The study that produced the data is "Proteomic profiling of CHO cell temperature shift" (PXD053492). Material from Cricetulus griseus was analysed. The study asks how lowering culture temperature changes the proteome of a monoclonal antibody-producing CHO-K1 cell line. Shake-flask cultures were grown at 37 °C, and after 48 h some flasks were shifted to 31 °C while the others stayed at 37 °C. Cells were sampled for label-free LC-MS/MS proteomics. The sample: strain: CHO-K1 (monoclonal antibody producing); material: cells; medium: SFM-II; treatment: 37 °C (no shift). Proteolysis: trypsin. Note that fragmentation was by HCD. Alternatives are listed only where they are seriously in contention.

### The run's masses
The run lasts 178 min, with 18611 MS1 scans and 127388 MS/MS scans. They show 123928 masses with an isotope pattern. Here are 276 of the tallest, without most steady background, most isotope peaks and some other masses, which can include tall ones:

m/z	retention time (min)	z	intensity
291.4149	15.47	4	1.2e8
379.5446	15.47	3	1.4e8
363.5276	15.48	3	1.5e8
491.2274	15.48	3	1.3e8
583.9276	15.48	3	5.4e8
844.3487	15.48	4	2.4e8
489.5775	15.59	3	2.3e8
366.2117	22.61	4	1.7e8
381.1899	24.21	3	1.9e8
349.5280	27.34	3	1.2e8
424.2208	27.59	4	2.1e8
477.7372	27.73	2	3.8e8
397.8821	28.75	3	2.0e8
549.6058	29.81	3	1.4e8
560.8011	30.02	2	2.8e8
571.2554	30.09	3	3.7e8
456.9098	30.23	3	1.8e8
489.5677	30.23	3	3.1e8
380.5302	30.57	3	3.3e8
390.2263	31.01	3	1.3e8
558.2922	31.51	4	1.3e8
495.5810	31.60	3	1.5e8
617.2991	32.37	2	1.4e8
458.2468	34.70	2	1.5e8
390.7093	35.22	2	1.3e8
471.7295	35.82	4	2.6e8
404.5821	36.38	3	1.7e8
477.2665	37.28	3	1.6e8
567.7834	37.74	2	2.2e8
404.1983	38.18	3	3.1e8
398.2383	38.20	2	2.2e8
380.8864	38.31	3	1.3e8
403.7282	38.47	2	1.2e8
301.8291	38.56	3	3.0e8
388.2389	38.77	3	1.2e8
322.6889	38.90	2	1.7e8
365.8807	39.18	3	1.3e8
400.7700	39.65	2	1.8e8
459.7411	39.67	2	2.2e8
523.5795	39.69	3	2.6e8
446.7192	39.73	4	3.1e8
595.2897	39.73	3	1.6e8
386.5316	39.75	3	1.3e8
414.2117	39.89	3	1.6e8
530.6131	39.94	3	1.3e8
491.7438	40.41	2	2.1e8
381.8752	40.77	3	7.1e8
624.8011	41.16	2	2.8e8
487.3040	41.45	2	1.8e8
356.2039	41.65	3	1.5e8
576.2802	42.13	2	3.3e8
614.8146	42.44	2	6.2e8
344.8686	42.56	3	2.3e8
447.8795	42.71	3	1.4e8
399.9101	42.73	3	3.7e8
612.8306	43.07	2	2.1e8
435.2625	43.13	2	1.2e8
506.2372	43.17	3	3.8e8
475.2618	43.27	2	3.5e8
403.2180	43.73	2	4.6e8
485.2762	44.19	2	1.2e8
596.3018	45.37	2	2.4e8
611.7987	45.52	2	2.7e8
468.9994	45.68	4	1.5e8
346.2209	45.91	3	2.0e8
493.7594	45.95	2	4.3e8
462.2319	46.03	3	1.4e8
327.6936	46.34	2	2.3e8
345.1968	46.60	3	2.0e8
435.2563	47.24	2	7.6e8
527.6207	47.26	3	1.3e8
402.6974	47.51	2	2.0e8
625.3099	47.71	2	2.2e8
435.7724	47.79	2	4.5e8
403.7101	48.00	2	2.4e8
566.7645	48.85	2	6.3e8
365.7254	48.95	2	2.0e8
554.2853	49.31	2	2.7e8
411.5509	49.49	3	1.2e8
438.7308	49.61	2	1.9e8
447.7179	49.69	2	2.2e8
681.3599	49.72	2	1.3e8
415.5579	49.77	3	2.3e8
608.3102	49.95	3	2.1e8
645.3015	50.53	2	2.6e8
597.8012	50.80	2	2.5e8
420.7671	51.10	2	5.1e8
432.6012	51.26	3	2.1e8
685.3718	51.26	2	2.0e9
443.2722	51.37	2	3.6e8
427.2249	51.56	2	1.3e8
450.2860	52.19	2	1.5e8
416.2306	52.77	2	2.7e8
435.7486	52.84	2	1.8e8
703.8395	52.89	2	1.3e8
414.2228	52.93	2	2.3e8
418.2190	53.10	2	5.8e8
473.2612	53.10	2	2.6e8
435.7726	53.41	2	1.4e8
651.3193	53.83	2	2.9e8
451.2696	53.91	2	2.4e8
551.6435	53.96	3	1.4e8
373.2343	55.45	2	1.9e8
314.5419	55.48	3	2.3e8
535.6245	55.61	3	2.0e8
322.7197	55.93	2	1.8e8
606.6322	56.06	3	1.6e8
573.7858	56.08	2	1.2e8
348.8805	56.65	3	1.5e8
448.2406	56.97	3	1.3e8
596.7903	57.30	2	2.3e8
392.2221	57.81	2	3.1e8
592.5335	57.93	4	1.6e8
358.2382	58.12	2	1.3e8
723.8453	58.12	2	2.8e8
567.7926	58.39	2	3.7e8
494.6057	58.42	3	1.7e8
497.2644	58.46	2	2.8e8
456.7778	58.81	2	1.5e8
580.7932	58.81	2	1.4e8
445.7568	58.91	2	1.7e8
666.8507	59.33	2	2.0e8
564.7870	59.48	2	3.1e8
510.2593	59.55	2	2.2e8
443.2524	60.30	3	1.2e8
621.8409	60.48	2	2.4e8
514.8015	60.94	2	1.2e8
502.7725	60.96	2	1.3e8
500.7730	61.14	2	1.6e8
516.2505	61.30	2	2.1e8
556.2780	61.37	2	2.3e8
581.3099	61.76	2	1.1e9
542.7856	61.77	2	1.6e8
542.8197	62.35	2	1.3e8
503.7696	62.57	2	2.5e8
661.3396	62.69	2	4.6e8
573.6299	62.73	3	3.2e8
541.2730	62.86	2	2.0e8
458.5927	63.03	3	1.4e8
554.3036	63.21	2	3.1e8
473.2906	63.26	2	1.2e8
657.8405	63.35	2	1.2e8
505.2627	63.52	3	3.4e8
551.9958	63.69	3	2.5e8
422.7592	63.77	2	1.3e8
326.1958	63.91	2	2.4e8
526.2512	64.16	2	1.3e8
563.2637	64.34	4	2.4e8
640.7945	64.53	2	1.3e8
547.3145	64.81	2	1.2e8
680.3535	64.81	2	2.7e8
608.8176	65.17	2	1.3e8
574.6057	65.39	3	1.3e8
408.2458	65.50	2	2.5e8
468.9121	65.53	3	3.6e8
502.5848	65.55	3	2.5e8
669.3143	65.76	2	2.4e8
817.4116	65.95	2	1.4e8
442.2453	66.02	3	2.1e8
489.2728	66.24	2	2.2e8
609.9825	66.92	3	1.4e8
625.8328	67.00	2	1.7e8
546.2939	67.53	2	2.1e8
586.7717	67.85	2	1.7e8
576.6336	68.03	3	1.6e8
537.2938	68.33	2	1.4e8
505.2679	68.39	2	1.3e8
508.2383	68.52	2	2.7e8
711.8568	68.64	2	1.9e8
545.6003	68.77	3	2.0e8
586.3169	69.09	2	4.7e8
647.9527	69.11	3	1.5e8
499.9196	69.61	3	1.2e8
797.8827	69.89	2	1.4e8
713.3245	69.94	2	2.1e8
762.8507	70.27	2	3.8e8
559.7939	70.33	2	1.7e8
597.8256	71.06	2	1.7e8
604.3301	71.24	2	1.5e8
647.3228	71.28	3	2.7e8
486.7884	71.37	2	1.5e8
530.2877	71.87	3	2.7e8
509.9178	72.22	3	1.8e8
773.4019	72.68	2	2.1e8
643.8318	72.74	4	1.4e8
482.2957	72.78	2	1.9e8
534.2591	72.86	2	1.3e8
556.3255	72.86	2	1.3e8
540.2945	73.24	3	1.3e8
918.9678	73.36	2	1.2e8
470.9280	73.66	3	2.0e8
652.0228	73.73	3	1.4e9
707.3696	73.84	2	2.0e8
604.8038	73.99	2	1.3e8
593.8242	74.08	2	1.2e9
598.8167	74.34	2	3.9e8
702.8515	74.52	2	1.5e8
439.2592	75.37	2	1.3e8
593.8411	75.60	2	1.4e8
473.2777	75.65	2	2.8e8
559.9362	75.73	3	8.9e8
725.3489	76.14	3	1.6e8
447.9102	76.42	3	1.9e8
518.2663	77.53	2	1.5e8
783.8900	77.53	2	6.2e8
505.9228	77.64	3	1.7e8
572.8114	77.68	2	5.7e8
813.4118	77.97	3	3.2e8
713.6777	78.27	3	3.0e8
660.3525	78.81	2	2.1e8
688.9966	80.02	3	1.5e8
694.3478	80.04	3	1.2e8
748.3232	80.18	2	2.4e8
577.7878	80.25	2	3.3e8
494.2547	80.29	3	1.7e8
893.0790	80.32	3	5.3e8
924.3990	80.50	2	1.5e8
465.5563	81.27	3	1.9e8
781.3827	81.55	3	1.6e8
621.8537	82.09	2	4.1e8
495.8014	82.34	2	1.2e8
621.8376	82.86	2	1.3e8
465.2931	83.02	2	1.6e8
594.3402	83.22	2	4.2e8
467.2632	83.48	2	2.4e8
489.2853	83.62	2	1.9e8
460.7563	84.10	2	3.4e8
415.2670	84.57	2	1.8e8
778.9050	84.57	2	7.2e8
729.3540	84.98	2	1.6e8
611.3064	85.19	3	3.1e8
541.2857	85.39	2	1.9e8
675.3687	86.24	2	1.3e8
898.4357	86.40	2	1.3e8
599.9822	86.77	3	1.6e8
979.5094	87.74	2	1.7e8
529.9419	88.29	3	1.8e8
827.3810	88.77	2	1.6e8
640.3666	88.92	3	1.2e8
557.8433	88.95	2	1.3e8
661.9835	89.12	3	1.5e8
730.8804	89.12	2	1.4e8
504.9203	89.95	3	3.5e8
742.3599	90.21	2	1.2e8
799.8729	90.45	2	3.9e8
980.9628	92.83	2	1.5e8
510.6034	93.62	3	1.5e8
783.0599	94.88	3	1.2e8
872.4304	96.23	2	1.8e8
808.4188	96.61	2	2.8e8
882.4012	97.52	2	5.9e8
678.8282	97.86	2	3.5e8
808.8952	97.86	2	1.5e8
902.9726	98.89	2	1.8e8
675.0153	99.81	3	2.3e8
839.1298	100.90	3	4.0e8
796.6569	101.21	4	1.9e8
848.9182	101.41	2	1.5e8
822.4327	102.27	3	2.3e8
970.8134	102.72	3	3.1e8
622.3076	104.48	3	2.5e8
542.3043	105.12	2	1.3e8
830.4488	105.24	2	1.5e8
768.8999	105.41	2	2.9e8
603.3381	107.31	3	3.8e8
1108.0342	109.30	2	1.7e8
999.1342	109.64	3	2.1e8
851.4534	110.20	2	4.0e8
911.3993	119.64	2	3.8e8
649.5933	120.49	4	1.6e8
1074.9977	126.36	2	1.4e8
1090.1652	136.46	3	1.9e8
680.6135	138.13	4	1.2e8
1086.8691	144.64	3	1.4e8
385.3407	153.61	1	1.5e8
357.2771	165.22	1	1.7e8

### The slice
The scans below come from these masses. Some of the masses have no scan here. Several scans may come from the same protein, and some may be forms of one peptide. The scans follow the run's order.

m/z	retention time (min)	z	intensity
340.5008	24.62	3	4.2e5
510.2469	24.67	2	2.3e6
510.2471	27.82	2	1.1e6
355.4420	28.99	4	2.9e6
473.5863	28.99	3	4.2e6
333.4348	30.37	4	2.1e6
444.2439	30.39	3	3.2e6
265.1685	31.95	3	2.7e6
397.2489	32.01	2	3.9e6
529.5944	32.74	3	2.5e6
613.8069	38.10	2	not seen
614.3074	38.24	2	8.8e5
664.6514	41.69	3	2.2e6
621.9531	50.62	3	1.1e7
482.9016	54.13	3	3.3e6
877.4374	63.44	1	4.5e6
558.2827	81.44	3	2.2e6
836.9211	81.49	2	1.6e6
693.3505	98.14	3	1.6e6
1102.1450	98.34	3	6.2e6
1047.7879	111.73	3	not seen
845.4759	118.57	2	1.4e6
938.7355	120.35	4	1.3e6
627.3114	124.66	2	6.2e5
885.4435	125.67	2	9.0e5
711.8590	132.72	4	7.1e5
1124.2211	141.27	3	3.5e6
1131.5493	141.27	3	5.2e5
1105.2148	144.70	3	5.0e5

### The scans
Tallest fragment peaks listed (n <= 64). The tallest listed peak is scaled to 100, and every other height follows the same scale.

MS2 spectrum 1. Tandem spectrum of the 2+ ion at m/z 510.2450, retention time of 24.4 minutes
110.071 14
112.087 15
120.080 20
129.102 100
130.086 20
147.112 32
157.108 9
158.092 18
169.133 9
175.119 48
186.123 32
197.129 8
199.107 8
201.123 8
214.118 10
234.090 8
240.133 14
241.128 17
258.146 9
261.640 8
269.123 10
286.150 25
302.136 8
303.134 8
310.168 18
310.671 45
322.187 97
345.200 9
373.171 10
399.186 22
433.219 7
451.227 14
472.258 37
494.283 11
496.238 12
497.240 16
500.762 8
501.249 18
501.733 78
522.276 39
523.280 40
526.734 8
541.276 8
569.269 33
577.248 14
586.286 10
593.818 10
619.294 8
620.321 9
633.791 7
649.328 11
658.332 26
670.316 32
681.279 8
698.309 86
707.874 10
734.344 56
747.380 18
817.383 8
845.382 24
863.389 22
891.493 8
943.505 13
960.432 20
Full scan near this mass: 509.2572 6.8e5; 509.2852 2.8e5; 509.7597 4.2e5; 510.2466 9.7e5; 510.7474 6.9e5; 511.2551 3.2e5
Peaks accounted for: 175.119 is y1, 322.187 is y2, 451.227 is y3, 734.344 is y6, 863.389 is y7, 286.150 is b2, 569.269 is b5, 698.309 is b6, 845.382 is b7, 157.108 is y1-H2O, 158.092 is y1-NH3, 433.219 is y3-H2O, 269.123 is b2-NH3, 681.279 is b6-NH3, 541.276 is a5, 670.316 is a6, 817.383 is a7, 501.249 is precursor-H2O^2, 501.733 is precursor-NH3^2, 112.087 is imm. R-NH3, 120.080 is imm. F
Candidates:
1. REPGEEFR, probability 0.99

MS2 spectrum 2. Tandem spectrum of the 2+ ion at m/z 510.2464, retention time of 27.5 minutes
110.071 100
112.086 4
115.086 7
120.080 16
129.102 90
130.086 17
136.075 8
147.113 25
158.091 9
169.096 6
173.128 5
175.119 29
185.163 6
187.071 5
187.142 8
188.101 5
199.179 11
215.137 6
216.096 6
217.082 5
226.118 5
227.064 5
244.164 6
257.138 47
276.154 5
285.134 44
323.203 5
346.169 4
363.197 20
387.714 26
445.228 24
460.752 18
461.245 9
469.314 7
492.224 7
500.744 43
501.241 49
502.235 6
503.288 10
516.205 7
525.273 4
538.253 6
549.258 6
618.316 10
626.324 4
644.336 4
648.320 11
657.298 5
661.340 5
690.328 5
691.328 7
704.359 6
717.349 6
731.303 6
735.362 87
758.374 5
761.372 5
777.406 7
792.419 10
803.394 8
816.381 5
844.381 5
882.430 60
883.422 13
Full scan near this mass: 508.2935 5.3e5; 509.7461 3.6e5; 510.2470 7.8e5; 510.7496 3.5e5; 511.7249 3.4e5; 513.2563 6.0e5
Peaks accounted for: 175.119 is y1, 363.197 is y3, 549.258 is y5, 735.362 is y7, 882.430 is y8, 285.134 is b2, 657.298 is b6, 158.091 is y1-NH3, 346.169 is y3-NH3, 717.349 is y7-H2O, 257.138 is a2, 501.241 is precursor-H2O^2, 187.071 is int AD, 217.082 is int DT, 110.071 is imm. H, 112.086 is imm. R-NH3, 120.080 is imm. F
Candidates:
1. HFSVADTSR, probability 0.99

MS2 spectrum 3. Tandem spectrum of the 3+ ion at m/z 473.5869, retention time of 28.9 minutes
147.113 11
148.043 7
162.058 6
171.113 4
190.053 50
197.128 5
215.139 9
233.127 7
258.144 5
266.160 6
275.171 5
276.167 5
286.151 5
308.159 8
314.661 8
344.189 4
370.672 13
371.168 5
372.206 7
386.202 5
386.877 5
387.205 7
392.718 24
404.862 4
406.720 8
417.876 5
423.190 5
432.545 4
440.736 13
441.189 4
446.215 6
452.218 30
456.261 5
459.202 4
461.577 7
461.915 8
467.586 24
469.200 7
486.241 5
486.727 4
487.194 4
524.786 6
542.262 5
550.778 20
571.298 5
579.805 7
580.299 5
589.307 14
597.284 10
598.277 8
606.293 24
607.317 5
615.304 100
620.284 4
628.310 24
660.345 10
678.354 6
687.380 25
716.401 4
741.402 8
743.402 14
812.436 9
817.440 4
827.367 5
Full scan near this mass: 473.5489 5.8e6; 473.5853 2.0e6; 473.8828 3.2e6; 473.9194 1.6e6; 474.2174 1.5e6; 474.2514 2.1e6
Peaks accounted for: 276.167 is y2, 571.298 is y5, 286.151 is y5^2, 628.310 is y6, 314.661 is y6^2, 741.402 is y7, 812.436 is y8, 406.720 is y8^2, 456.261 is y9^2, 524.786 is y10^2, 607.317 is b5, 678.354 is b6, 579.805 is y11-H2O^2, 580.299 is y11-NH3^2, 589.307 is b5-H2O, 660.345 is b6-H2O, 215.139 is a2, 467.586 is precursor-H2O^3
Candidates:
1. ELQHVALGGTHTR, probability 0.99

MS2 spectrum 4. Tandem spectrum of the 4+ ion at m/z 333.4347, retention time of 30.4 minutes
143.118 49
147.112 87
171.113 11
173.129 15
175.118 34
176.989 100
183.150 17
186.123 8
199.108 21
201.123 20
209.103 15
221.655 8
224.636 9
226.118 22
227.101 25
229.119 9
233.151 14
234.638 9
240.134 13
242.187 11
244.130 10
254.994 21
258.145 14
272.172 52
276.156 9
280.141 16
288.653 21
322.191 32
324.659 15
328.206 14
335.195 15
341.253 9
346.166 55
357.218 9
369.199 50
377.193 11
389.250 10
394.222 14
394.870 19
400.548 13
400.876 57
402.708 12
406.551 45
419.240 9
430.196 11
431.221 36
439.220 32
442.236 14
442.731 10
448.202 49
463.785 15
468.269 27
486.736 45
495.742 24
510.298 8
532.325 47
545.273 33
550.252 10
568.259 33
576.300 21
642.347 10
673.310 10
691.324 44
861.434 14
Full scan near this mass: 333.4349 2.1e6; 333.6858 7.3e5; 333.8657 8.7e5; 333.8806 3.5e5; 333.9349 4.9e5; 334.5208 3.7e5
Peaks accounted for: 147.112 is y1, 276.156 is y2, 448.202 is y4, 576.300 is y5, 288.653 is y5^2, 691.324 is y6, 346.166 is y6^2, 402.708 is y7^2, 861.434 is y8, 431.221 is y8^2, 495.742 is y9^2, 545.273 is y10^2, 406.551 is y11^3, 242.187 is b2, 341.253 is b3, 258.145 is y2-H2O, 430.196 is y4-H2O, 280.141 is y5-NH3^2, 673.310 is y6-H2O, 486.736 is y9-H2O^2, 510.298 is b5-NH3
Candidates:
1. LKVEGLDKDGEK, probability 0.99
Likely co-fragmented peptide: HALPLVGHR (3+), giving 175.118 is y1, 209.103 is b2, 369.199 is y3, 419.240 is b4, 468.269 is y4, 532.325 is b5

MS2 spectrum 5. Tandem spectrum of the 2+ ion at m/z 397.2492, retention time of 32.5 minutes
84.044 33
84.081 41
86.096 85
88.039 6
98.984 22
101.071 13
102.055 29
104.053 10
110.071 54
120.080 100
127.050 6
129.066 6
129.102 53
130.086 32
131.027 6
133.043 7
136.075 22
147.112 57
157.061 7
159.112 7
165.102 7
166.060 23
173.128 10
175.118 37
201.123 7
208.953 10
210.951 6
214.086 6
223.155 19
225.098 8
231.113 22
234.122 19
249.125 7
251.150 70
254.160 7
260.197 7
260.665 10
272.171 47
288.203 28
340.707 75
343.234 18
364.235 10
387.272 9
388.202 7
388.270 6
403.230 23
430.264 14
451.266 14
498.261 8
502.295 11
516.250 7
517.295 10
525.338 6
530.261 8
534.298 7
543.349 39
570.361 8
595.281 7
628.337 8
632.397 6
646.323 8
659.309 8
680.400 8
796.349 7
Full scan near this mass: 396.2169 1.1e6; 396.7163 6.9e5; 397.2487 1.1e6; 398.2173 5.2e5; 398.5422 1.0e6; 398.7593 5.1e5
Peaks accounted for: 147.112 is y1, 343.234 is y3, 430.264 is y4, 543.349 is y5, 680.400 is y6, 340.707 is y6^2, 251.150 is b2, 364.235 is b3, 451.266 is b4, 129.102 is y1-H2O, 130.086 is y1-NH3, 525.338 is y5-H2O, 223.155 is a2, 84.081 is imm. K-NH3, 86.096 is imm. L/I, 110.071 is imm. H
Candidates:
1. LHLSPVK, probability 0.99

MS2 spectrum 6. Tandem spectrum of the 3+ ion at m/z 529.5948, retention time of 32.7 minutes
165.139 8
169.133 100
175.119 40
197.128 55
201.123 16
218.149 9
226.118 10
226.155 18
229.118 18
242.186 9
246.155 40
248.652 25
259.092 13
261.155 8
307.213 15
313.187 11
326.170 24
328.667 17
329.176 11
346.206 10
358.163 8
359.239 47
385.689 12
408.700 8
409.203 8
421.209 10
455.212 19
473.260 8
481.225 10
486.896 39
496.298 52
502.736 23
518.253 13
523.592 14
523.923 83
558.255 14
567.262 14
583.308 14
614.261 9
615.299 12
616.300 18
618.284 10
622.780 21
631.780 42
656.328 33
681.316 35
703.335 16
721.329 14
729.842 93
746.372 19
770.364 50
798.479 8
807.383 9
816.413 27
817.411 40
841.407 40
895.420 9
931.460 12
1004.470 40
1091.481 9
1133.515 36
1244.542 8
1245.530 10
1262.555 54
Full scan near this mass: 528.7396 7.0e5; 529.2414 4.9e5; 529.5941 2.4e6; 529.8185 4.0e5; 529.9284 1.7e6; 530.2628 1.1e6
Peaks accounted for: nothing assigned
Candidates: unknown

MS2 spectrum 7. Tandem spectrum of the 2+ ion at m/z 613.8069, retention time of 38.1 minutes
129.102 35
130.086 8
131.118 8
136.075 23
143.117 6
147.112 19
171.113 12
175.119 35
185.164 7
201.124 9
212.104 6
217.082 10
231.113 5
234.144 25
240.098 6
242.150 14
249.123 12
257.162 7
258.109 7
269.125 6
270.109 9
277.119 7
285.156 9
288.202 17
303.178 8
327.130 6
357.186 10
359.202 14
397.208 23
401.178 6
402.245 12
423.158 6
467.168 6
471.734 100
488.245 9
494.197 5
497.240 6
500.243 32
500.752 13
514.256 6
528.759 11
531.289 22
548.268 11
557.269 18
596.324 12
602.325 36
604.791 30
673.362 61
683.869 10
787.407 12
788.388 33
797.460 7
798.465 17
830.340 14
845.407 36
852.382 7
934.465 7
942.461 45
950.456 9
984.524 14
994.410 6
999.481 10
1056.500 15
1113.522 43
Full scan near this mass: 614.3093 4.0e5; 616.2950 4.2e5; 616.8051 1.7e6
Peaks accounted for: 175.119 is y1, 303.178 is y2, 402.245 is y3, 531.289 is y4, 602.325 is y5, 673.362 is y6, 788.388 is y7, 845.407 is y8, 942.461 is y9, 471.734 is y9^2, 999.481 is y10, 500.243 is y10^2, 1056.500 is y11, 528.759 is y11^2, 1113.522 is y12, 557.269 is y12^2, 171.113 is b2, 285.156 is b4, 514.256 is y4-NH3, 548.268 is y12-H2O^2, 143.117 is a2, 257.162 is a4, 212.104 is int GGP, 258.109 is int DAA, 269.125 is int GGGP, 270.109 is int PGD, 327.130 is int GPGD
Candidates:
1. IGGGPGDAAEVQR, probability 0.99

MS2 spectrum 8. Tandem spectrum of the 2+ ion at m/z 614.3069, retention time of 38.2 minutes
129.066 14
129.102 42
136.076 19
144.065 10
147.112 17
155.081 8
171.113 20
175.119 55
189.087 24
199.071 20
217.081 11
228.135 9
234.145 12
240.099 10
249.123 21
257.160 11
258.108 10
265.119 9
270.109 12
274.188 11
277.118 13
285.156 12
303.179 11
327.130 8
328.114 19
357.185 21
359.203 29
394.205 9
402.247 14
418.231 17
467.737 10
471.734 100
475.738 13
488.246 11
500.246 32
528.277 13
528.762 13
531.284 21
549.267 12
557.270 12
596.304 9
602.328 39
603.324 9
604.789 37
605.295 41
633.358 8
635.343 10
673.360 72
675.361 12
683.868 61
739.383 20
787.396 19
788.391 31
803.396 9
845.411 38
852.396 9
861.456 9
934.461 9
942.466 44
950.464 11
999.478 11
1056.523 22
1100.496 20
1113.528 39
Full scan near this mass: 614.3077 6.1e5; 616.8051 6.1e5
Peaks accounted for: 175.119 is y1, 303.179 is y2, 402.247 is y3, 531.284 is y4, 602.328 is y5, 673.360 is y6, 788.391 is y7, 845.411 is y8, 942.466 is y9, 471.734 is y9^2, 999.478 is y10, 500.246 is y10^2, 1056.523 is y11, 528.762 is y11^2, 1113.528 is y12, 557.270 is y12^2, 171.113 is b2, 228.135 is b3, 285.156 is b4, 257.160 is a4, 605.295 is precursor-NH3^2, 155.081 is int GP, 258.108 is int DAA, 270.109 is int PGD, 327.130 is int GPGD
Candidates:
1. IGGGPGDAAEVQR with an M+1 precursor, probability 0.99

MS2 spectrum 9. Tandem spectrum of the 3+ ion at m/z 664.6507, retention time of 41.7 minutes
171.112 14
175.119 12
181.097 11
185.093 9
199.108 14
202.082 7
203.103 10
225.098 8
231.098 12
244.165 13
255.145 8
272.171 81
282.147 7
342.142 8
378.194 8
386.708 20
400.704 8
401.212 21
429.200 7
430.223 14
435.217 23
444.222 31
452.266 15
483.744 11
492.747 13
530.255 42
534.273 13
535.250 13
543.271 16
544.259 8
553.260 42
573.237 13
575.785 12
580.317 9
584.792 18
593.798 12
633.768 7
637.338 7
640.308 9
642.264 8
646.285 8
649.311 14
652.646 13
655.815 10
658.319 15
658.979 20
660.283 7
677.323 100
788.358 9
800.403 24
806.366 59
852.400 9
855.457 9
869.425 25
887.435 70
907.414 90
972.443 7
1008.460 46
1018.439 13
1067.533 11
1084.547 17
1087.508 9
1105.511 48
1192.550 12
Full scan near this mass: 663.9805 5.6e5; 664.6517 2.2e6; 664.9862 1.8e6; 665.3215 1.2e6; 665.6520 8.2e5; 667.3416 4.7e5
Peaks accounted for: 175.119 is y1, 272.171 is y2, 401.212 is y3, 530.255 is y4, 677.323 is y5, 806.366 is y6, 907.414 is y7, 1008.460 is y8, 1105.511 is y9, 553.260 is y9^2, 1192.550 is y10, 580.317 is b5, 637.338 is b6, 800.403 is b7, 400.704 is b7^2, 887.435 is b8, 444.222 is b8^2, 492.747 is b9^2, 543.271 is b10^2, 593.798 is b11^2, 658.319 is b12^2, 255.145 is y2-NH3, 788.358 is y6-H2O, 1087.508 is y9-H2O, 544.259 is y9-H2O^2, 282.147 is b5-NH3^2, 869.425 is b8-H2O, 435.217 is b8-H2O^2, 483.744 is b9-H2O^2, 1067.533 is b10-H2O, 584.792 is b11-H2O^2, 649.311 is b12-H2O^2, 658.979 is precursor-NH3^3, 171.112 is int PT-CO, 181.097 is int PT-H2O, 185.093 is int SP, 199.108 is int PT, 203.103 is int TT, 225.098 is int SH, 231.098 is int TE, 429.200 is int PTTE
Candidates:
1. KVSHQGYSPTTEFEEPR, probability 0.99

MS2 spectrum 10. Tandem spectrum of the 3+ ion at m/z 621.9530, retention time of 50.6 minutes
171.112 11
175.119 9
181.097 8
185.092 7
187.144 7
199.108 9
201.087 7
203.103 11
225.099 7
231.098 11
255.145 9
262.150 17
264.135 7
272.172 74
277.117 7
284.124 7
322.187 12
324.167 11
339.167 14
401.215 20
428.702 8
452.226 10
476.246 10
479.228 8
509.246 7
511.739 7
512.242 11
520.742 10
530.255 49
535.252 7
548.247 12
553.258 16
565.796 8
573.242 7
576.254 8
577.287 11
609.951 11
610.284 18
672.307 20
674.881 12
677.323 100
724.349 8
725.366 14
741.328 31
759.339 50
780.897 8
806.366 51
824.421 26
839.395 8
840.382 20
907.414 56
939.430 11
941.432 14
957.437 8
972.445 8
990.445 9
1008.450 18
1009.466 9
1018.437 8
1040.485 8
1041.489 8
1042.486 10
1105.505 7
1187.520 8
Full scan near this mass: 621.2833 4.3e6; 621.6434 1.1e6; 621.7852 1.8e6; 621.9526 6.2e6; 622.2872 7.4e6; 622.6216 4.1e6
Relative to scan 9, the neutral mass is about 128.09 Da lighter. Recurring here: scan 9's y3, y4, y5, y6, y7, y8, y9 and y9^2. Moved by the same mass, divided by the ion's charge: that scan's b5 to 452.226 (b4 here), b6 to 509.246 (b5 here), b7 to 672.307 (b6 here), b8 to 759.339 (b7 here), b9^2 to 428.702 (b8^2 here).
Peaks accounted for: 175.119 is y1, 272.172 is y2, 401.215 is y3, 530.255 is y4, 677.323 is y5, 339.167 is y5^2, 806.366 is y6, 907.414 is y7, 1008.450 is y8, 1105.505 is y9, 553.258 is y9^2, 324.167 is b3, 452.226 is b4, 509.246 is b5, 672.307 is b6, 759.339 is b7, 428.702 is b8^2, 957.437 is b9, 479.228 is b9^2, 1187.520 is b11, 255.145 is y2-NH3, 512.242 is y4-H2O, 990.445 is y8-H2O, 741.328 is b7-H2O, 939.430 is b9-H2O, 1040.485 is b10-H2O, 520.742 is b10-H2O^2, 171.112 is int PT-CO, 181.097 is int PT-H2O, 185.092 is int SP, 199.108 is int PT, 203.103 is int TT, 225.099 is int SH, 231.098 is int TE, 277.117 is int EF, 1041.489 is b10-H2O+i, 1042.486 is b10-H2O+2i
Candidates:
1. VSHQGYSPTTEFEEPR, probability 0.99

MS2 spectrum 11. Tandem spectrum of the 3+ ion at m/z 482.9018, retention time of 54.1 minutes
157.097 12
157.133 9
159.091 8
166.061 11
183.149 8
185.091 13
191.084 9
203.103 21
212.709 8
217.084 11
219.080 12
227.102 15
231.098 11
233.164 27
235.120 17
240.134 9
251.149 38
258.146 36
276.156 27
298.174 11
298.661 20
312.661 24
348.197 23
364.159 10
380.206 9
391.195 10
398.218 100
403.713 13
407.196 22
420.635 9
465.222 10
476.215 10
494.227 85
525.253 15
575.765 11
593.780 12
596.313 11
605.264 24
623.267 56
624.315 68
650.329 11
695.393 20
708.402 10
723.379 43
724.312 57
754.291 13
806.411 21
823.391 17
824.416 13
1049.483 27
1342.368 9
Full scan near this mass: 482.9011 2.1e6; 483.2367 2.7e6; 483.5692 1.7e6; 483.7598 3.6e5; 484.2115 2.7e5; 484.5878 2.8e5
Peaks accounted for: 276.156 is y2, 407.196 is y3, 494.227 is y4, 623.267 is y5, 724.312 is y6, 823.391 is y7, 1049.483 is y9, 525.253 is y9^2, 593.780 is y10^2, 650.329 is y11^2, 398.218 is b3, 624.315 is b5, 312.661 is b5^2, 723.379 is b6, 824.416 is b7, 258.146 is y2-H2O, 476.215 is y4-H2O, 605.264 is y5-H2O, 380.206 is b3-H2O, 806.411 is b7-H2O, 403.713 is b7-H2O^2, 233.164 is a2, 191.084 is int SM-CO, 203.103 is int TE-CO, 219.080 is int SM, 227.102 is int PE, 231.098 is int TE, 235.120 is int HP, 251.149 is int LH, 364.159 is int HPE
Candidates:
1. FLHPEVTESMEK, probability 0.99

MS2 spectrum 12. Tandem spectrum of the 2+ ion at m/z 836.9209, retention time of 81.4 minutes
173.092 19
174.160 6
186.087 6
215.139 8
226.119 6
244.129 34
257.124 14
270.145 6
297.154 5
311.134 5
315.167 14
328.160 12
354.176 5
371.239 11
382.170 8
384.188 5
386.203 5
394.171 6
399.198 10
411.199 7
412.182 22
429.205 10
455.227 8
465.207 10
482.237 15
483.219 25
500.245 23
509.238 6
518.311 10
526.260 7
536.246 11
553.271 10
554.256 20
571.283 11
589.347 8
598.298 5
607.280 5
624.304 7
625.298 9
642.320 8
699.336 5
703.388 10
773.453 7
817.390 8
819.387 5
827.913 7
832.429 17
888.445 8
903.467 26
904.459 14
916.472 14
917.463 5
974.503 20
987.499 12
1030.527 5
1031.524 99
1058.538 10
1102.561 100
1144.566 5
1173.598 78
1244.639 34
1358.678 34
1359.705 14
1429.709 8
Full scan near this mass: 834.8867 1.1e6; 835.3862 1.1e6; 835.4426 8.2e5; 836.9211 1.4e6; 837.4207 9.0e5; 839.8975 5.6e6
Peaks accounted for: 215.139 is y2, 371.239 is y3, 518.311 is y4, 589.347 is y5, 703.388 is y6, 832.429 is y7, 903.467 is y8, 974.503 is y9, 1031.524 is y10, 1102.561 is y11, 1173.598 is y12, 1244.639 is y13, 1358.678 is y14, 1429.709 is y15, 173.092 is b2, 244.129 is b3, 315.167 is b4, 429.205 is b5, 500.245 is b6, 571.283 is b7, 642.320 is b8, 699.336 is b9, 226.119 is b3-H2O, 297.154 is b4-H2O, 411.199 is b5-H2O, 412.182 is b5-NH3, 482.237 is b6-H2O, 483.219 is b6-NH3, 553.271 is b7-H2O, 554.256 is b7-NH3, 624.304 is b8-H2O, 625.298 is b8-NH3, 827.913 is precursor-H2O^2, 186.087 is int AN, 257.124 is int AAN, 328.160 is int AAAN
Candidates:
1. TAAANAAAGAAENAFRVP, probability 0.99

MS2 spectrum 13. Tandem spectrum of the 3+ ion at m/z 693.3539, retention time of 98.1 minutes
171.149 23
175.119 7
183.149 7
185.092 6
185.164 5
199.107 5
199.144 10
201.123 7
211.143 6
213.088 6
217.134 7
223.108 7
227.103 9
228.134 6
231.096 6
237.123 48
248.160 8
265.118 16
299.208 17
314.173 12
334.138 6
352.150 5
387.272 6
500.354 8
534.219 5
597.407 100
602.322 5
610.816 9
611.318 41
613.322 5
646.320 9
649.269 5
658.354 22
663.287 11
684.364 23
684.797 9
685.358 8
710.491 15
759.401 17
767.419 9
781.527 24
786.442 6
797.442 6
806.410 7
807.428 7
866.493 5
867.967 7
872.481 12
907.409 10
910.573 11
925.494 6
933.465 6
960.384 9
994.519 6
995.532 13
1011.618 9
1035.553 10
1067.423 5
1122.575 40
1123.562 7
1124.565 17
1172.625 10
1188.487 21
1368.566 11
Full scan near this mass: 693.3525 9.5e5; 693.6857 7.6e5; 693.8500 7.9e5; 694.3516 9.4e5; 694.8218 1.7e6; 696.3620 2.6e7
Peaks accounted for: 175.119 is y1, 387.272 is y3, 500.354 is y4, 597.407 is y5, 299.208 is y5^2, 710.491 is y6, 781.527 is y7, 910.573 is y8, 1011.618 is y9, 786.442 is y13^2, 867.967 is y14^2, 663.287 is b6, 907.409 is b8, 1067.423 is b9, 534.219 is b9^2, 649.269 is b11^2, 1368.566 is b12, 684.797 is b12^2, 314.173 is int EAL
Candidates:
1. GGDNYRPFC[Carbamidomethyl]TEALPLLVR, probability 0.99

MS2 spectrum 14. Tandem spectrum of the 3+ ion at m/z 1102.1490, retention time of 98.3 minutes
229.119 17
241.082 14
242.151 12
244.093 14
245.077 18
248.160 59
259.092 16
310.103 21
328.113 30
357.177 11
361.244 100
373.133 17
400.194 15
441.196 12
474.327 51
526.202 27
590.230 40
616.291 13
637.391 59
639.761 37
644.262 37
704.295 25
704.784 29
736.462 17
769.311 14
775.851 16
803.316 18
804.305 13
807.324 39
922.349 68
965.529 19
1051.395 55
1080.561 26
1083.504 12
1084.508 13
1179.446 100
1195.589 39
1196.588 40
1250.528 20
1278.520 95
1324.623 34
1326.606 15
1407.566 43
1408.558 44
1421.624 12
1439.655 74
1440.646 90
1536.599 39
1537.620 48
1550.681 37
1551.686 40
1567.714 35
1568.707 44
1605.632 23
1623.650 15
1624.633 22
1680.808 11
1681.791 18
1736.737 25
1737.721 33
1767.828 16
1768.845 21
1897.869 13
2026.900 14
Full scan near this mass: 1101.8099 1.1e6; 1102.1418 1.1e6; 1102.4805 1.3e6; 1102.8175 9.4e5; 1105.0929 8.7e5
Peaks accounted for: 248.160 is y2, 361.244 is y3, 474.327 is y4, 637.391 is y5, 736.462 is y6, 965.529 is y8, 1080.561 is y9, 1195.589 is y10, 1324.623 is y11, 1439.655 is y12, 1567.714 is y13, 1680.808 is y14, 1767.828 is y15, 400.194 is b3, 644.262 is b5, 807.324 is b6, 922.349 is b7, 1051.395 is b8, 526.202 is b8^2, 1179.446 is b9, 590.230 is b9^2, 1278.520 is b10, 639.761 is b10^2, 1407.566 is b11, 704.295 is b11^2, 1536.599 is b12, 1623.650 is b13, 1736.737 is b14, 1421.624 is y12-H2O, 1550.681 is y13-NH3, 775.851 is y13-NH3^2, 1605.632 is b13-H2O, 803.316 is b13-H2O^2, 1250.528 is a10, 229.119 is int VE, 241.082 is int EE-H2O, 242.151 is int LQ, 244.093 is int QD, 245.077 is int DE, 259.092 is int EE, 357.177 is int EQV, 373.133 is int QDE, 1196.588 is y10+i, 1408.558 is b11+i, 1440.646 is y12+i, 1551.686 is y13-NH3+i, 1568.707 is y13+i, 1768.845 is y15+i
Candidates:
1. RQDEDYDEQVEESLQDEDDNDVYILTK with an M+1 precursor, probability 0.90

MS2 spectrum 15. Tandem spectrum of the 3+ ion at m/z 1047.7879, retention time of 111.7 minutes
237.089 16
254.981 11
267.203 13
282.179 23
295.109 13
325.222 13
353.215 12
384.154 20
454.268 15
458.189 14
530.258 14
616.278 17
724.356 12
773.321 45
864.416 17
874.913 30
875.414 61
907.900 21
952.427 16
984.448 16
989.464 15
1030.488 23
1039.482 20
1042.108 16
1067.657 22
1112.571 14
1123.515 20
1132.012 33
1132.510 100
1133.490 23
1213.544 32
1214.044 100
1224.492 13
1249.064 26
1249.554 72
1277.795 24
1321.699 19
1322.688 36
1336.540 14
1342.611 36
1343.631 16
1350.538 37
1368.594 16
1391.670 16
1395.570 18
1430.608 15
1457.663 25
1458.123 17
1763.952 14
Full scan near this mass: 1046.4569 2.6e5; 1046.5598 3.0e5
Peaks accounted for: nothing assigned
Candidates: none found

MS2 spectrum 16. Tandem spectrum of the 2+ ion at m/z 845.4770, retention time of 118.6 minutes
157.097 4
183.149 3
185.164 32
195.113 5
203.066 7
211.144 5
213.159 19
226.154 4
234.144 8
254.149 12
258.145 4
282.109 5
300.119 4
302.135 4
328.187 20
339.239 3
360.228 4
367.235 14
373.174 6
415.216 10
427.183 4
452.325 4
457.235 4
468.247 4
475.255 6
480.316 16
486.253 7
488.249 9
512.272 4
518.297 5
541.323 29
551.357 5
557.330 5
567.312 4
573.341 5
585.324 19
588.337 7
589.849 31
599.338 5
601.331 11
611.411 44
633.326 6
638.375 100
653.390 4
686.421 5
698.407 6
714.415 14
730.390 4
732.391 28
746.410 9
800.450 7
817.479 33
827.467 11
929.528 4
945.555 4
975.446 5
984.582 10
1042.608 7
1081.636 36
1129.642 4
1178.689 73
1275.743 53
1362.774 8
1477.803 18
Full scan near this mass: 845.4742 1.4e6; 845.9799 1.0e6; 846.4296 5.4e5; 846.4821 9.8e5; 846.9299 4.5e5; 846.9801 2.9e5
Peaks accounted for: 234.144 is y2, 984.582 is y8, 1081.636 is y9, 541.323 is y9^2, 1178.689 is y10, 589.849 is y10^2, 1275.743 is y11, 638.375 is y11^2, 1362.774 is y12, 1477.803 is y13, 213.159 is b2, 328.187 is b3, 415.216 is b4, 512.272 is b5, 185.164 is a2, 183.149 is int PL-CO, 195.113 is int PP, 203.066 is int DS, 211.144 is int PL, 282.109 is int DSP-H2O, 300.119 is int DSP, 302.135 is int VDS
Candidates:
1. LVDSPPPPLWQLISK, probability 0.99

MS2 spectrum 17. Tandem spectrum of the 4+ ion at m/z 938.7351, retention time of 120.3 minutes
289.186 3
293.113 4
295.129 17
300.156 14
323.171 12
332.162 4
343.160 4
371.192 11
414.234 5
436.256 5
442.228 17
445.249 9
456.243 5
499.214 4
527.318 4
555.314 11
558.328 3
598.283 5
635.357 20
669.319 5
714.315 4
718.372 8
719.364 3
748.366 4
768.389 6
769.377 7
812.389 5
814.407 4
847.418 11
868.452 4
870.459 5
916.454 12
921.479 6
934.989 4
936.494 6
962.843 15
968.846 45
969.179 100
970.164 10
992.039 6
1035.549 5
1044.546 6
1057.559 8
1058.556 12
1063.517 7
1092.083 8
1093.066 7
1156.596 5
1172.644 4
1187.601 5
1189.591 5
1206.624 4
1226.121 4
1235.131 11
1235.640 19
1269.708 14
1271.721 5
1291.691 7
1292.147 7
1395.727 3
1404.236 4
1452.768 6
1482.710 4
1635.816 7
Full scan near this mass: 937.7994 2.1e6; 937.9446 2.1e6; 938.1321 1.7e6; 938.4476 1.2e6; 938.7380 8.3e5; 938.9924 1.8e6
Peaks accounted for: nothing assigned
Candidates: none found
Some peaks fit a peptide that may have been co-isolated: AEVAAIYEPPQIGTQNSLELLEDPKAEVVDEIAAK (4+), giving 289.186 is y3, 300.156 is b3, 371.192 is b4, 442.228 is b5, 555.314 is b6, 718.372 is b7, 847.418 is b8, 1269.708 is y12

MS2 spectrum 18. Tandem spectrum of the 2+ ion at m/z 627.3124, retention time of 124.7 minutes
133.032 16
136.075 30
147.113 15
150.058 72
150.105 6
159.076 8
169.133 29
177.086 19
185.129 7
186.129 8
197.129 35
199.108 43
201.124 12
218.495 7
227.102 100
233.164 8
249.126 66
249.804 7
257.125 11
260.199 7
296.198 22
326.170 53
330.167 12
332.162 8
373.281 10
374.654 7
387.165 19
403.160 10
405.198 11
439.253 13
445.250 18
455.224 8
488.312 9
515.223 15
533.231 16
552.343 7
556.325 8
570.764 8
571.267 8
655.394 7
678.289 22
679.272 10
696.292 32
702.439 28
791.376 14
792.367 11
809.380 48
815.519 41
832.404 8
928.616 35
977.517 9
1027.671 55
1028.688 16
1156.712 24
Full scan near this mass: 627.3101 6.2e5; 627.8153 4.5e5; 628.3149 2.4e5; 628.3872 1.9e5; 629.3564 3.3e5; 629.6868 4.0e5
Peaks accounted for: 150.058 is y1, 249.126 is y2, 445.250 is y4, 977.517 is y8, 533.231 is b4, 696.292 is b5, 809.380 is b6, 387.165 is b3-H2O, 515.223 is b4-H2O, 678.289 is b5-H2O, 679.272 is b5-NH3, 791.376 is b6-H2O, 792.367 is b6-NH3, 296.198 is int PVV, 136.075 is imm. Y
Candidates:
1. EFQQYLPVVM, probability 0.99

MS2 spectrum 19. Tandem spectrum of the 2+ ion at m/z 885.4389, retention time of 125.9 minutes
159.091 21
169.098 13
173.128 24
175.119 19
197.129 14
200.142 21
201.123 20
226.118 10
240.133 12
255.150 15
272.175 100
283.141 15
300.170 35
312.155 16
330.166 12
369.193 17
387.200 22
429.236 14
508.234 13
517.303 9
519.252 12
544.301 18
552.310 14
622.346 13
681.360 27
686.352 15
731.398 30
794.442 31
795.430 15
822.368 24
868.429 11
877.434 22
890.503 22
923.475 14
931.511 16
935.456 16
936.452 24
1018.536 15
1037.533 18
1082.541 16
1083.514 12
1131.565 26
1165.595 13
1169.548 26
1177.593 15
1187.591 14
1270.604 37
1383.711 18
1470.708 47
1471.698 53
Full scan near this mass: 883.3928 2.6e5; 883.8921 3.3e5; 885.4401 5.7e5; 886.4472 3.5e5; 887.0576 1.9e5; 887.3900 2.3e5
Peaks accounted for: 508.234 is y4, 822.368 is y7, 935.456 is y8, 1169.548 is y10, 1270.604 is y11, 1470.708 is y13, 300.170 is b2, 387.200 is b3, 369.193 is b3-H2O, 272.175 is a2, 159.091 is imm. W
Candidates:
1. WISLTSFINEATMEK, probability 0.99
Likely co-fragmented peptide: ESLLKPATEINEPTTHQLEEIQNEIETYLR (4+), giving 175.119 is y1, 330.166 is b3, 552.310 is y4, 681.360 is y5, 794.442 is y6, 923.475 is y7

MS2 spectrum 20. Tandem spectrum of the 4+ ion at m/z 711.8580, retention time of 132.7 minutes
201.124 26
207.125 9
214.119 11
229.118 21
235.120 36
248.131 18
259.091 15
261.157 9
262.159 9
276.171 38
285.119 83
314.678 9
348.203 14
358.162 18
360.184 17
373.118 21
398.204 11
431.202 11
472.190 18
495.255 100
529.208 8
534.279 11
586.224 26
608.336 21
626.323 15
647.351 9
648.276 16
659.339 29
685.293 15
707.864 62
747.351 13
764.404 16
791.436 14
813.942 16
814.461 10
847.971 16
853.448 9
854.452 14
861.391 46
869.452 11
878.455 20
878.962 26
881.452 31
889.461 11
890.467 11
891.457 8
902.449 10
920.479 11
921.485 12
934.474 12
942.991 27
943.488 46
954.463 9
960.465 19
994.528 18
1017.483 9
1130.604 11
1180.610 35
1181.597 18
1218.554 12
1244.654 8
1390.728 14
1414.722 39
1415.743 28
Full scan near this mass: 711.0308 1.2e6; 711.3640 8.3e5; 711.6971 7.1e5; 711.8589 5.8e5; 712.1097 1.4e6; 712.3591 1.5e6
Peaks accounted for: 285.119 is y2, 398.204 is y3, 495.255 is y4, 248.131 is y4^2, 608.336 is y5, 881.452 is y7, 994.528 is y8, 1180.610 is y9, 659.339 is y10^2, 1414.722 is y11, 707.864 is y11^2, 764.404 is y12^2, 813.942 is y13^2, 878.455 is y14^2, 942.991 is y15^2, 276.171 is b2, 648.276 is b5, 747.351 is b6, 861.391 is b7, 431.202 is b7^2, 960.465 is b8, 1218.554 is b10, 869.452 is y14-H2O^2, 1017.483 is b17-NH3^2, 201.124 is int LS, 207.125 is int PH-CO, 214.119 is int VN, 229.118 is int VE, 235.120 is int PH, 259.091 is int EE, 348.203 is int LPH, 358.162 is int VEE, 373.118 is int PDC[Carbamidomethyl], 534.279 is int LPHW, 586.224 is int PDC[Carbamidomethyl]VN, 685.293 is int PDC[Carbamidomethyl]VNV, 878.962 is y14^2+i, 943.488 is y15^2+i
Candidates:
1. FKPDC[Carbamidomethyl]VNVEEVLPHWLSWLPLHE, probability 0.99

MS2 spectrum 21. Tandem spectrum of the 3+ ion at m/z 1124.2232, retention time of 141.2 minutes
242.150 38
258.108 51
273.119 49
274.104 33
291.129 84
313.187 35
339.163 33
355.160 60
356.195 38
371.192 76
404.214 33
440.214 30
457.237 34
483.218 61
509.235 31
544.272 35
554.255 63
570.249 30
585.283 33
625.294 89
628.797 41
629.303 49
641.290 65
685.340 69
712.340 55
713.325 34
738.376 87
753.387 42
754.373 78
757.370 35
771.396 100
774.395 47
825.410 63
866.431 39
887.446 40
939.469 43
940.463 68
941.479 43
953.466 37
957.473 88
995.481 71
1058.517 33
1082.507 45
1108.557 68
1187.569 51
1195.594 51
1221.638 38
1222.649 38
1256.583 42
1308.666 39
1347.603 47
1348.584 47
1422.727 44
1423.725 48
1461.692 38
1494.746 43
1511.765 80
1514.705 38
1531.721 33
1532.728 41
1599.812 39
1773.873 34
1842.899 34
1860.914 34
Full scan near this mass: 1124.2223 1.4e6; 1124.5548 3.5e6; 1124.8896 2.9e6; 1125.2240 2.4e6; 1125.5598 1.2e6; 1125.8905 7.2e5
Peaks accounted for: 291.129 is y3, 404.214 is y4, 774.395 is y7, 1511.765 is y14, 356.195 is b3, 457.237 is b4, 544.272 is b5, 771.396 is b8, 957.473 is b9, 1058.517 is b10, 1187.569 is b11, 1347.603 is b12, 1531.721 is b14, 273.119 is y3-H2O, 274.104 is y3-NH3, 629.303 is y6-NH3, 757.370 is y7-NH3, 941.479 is y9-NH3, 1494.746 is y14-NH3, 339.163 is b3-NH3, 440.214 is b4-NH3, 641.290 is b7-NH3, 753.387 is b8-H2O, 754.373 is b8-NH3, 939.469 is b9-H2O, 940.463 is b9-NH3, 1514.705 is b14-NH3, 242.150 is int QL, 258.108 is int EQ, 313.187 is int IAQ, 355.160 is int PEQ, 371.192 is int IQE, 483.218 is int PEQQ, 554.255 is int PEQQA, 625.294 is int PEQQAA, 1532.728 is b14+i
Candidates:
1. QVQTSGGLWTEC[Carbamidomethyl]IAQLSPEQQAAIQELLNSA, probability 0.90

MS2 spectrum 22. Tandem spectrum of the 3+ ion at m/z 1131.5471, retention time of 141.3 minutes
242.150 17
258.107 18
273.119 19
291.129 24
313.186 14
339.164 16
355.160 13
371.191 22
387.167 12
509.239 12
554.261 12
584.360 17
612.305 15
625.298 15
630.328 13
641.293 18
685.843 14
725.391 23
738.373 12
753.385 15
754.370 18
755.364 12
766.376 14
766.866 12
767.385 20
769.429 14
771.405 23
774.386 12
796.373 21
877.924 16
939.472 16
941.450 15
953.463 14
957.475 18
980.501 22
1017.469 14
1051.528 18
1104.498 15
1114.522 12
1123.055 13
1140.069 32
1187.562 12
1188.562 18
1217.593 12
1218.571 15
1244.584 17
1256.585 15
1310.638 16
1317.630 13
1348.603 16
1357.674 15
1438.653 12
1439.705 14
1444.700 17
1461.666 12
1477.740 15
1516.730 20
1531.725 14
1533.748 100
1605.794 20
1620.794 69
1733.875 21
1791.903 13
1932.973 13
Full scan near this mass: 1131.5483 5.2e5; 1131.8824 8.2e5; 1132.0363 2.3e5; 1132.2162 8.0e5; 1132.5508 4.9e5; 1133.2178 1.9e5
Peaks accounted for: 291.129 is y3, 796.373 is y7, 980.501 is y9, 1051.528 is y10, 1533.748 is y14, 1620.794 is y15, 1733.875 is y16, 1932.973 is y18, 771.405 is b8, 957.475 is b9, 1187.562 is b11, 1531.725 is b14, 273.119 is y3-H2O, 1516.730 is y14-NH3, 339.164 is b3-NH3, 641.293 is b7-NH3, 753.385 is b8-H2O, 754.370 is b8-NH3, 939.472 is b9-H2O, 242.150 is int QL, 258.107 is int EQ, 313.186 is int IAQ, 355.160 is int PEQ
Candidates:
1. QVQTSGGLWTEC[Carbamidomethyl]IAQLSPEQQAAIQELLNSA, carrying a sodium ion in place of a proton (+21.982 Da) at an undetermined site, probability 0.40

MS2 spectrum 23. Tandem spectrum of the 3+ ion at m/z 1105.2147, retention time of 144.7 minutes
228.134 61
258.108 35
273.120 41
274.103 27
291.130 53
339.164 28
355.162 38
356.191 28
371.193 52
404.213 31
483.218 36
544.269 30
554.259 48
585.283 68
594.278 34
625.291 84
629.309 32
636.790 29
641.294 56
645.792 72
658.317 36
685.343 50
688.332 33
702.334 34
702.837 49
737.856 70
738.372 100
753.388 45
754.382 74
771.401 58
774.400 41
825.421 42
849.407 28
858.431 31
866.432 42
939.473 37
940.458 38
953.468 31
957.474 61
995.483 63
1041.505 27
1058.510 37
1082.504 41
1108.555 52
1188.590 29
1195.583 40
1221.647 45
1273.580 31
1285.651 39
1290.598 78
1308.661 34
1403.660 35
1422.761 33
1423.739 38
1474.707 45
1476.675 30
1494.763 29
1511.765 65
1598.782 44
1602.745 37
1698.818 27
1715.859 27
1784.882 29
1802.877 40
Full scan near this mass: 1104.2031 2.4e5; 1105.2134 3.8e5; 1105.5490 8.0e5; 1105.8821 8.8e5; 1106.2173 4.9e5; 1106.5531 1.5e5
Against scan 21, this peptide measures about 57.03 Da lighter. Shared peaks include that scan's b5, b8, b9, b10, y3, y4, y7 and y14. Shifted by that mass: that scan's b12 to 1290.598, b14 to 1474.707.
Peaks accounted for: 291.130 is y3, 404.213 is y4, 774.400 is y7, 1285.651 is y12, 1511.765 is y14, 1598.782 is y15, 228.134 is b2, 356.191 is b3, 544.269 is b5, 658.317 is b7, 771.401 is b8, 957.474 is b9, 1058.510 is b10, 1290.598 is b12, 1403.660 is b13, 1474.707 is b14, 1602.745 is b15, 1715.859 is b16, 1802.877 is b17, 273.120 is y3-H2O, 274.103 is y3-NH3, 629.309 is y6-NH3, 1494.763 is y14-NH3, 339.164 is b3-NH3, 641.294 is b7-NH3, 753.388 is b8-H2O, 754.382 is b8-NH3, 939.473 is b9-H2O, 940.458 is b9-NH3, 1041.505 is b10-NH3, 1698.818 is b16-NH3, 1784.882 is b17-H2O, 258.108 is int EQ, 355.162 is int PEQ, 371.193 is int IQE, 483.218 is int PEQQ, 554.259 is int PEQQA, 625.291 is int PEQQAA
Candidates:
1. QVQTSGGLWTECIAQLSPEQQAAIQELLNSA, probability 0.99

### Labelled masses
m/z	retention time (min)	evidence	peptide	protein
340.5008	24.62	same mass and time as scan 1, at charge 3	REPGEEFR	Lrpap1
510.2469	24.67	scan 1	REPGEEFR	Lrpap1
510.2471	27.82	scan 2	HFSVADTSR	Ubl4a
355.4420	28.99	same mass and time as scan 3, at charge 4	ELQHVALGGTHTR	Scamp3
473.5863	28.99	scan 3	ELQHVALGGTHTR	Scamp3
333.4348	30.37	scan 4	LKVEGLDKDGEK	Lrpap1
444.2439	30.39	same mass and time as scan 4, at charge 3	LKVEGLDKDGEK	Lrpap1
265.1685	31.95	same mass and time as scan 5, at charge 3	LHLSPVK	Lrpap1
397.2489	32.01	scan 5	LHLSPVK	Lrpap1
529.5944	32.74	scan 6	unlabelled	-
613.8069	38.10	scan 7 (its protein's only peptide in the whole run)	IGGGPGDAAEVQR	Rps6kb2 (rests on one peptide)
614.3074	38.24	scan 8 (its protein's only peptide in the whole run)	IGGGPGDAAEVQR with an M+1 precursor	Rps6kb2 (rests on one peptide)
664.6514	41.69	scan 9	KVSHQGYSPTTEFEEPR	Lrpap1
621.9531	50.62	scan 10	VSHQGYSPTTEFEEPR	Lrpap1
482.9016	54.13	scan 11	FLHPEVTESMEK	Ubl4a
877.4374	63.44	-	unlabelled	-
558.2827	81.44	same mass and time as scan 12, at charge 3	TAAANAAAGAAENAFRVP	Scamp3
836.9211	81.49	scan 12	TAAANAAAGAAENAFRVP	Scamp3
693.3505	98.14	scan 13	GGDNYRPFC[Carbamidomethyl]TEALPLLVR	Ipo5
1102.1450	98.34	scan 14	RQDEDYDEQVEESLQDEDDNDVYILTK with an M+1 precursor	Ipo5
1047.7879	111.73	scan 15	unlabelled	-
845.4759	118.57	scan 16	LVDSPPPPLWQLISK	Ubl4a
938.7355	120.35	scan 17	unlabelled	-
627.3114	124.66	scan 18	EFQQYLPVVM	Ipo5
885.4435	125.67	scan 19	WISLTSFINEATMEK	Aar2
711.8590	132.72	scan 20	FKPDC[Carbamidomethyl]VNVEEVLPHWLSWLPLHE	Ipo5
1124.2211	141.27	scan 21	QVQTSGGLWTEC[Carbamidomethyl]IAQLSPEQQAAIQELLNSA	Ipo5
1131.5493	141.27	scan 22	QVQTSGGLWTEC[Carbamidomethyl]IAQLSPEQQAAIQELLNSA plus a sodium ion in place of a proton (+21.982 Da), site not determined (only a guess)	Ipo5, if the peptide is right
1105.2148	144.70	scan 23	QVQTSGGLWTECIAQLSPEQQAAIQELLNSA	Ipo5

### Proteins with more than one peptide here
- Scans 1, 4, 5, 9 and 10: 5 peptides of Alpha-2-macroglobulin receptor-associated protein (Lrpap1, A0A8C2MNG9). These scans cover residues 51-58, 72-78, 99-110 and 243-259 of its 360 residues.
- Scans 2, 11 and 16: 3 peptides of Ubiquitin-like protein 4A (Ubl4a, A0A061HZ59). These scans cover residues 87-101, 106-114 and 142-153 of its 157 residues.
- Scans 3 and 12: 2 peptides of Secretory carrier-associated membrane protein (Scamp3, A0A8C2MZ64). These scans cover residues 123-135 and 334-351 of its 351 residues.
- Scans 13, 14, 18, 20, 21 and 23: 5 peptides of Importin-5 (Ipo5, A0A9J7F3T2). These scans cover residues 590-599, 787-813, 908-925, 954-976 and 1039-1069 of its 1069 residues. Scan 22 may belong here too.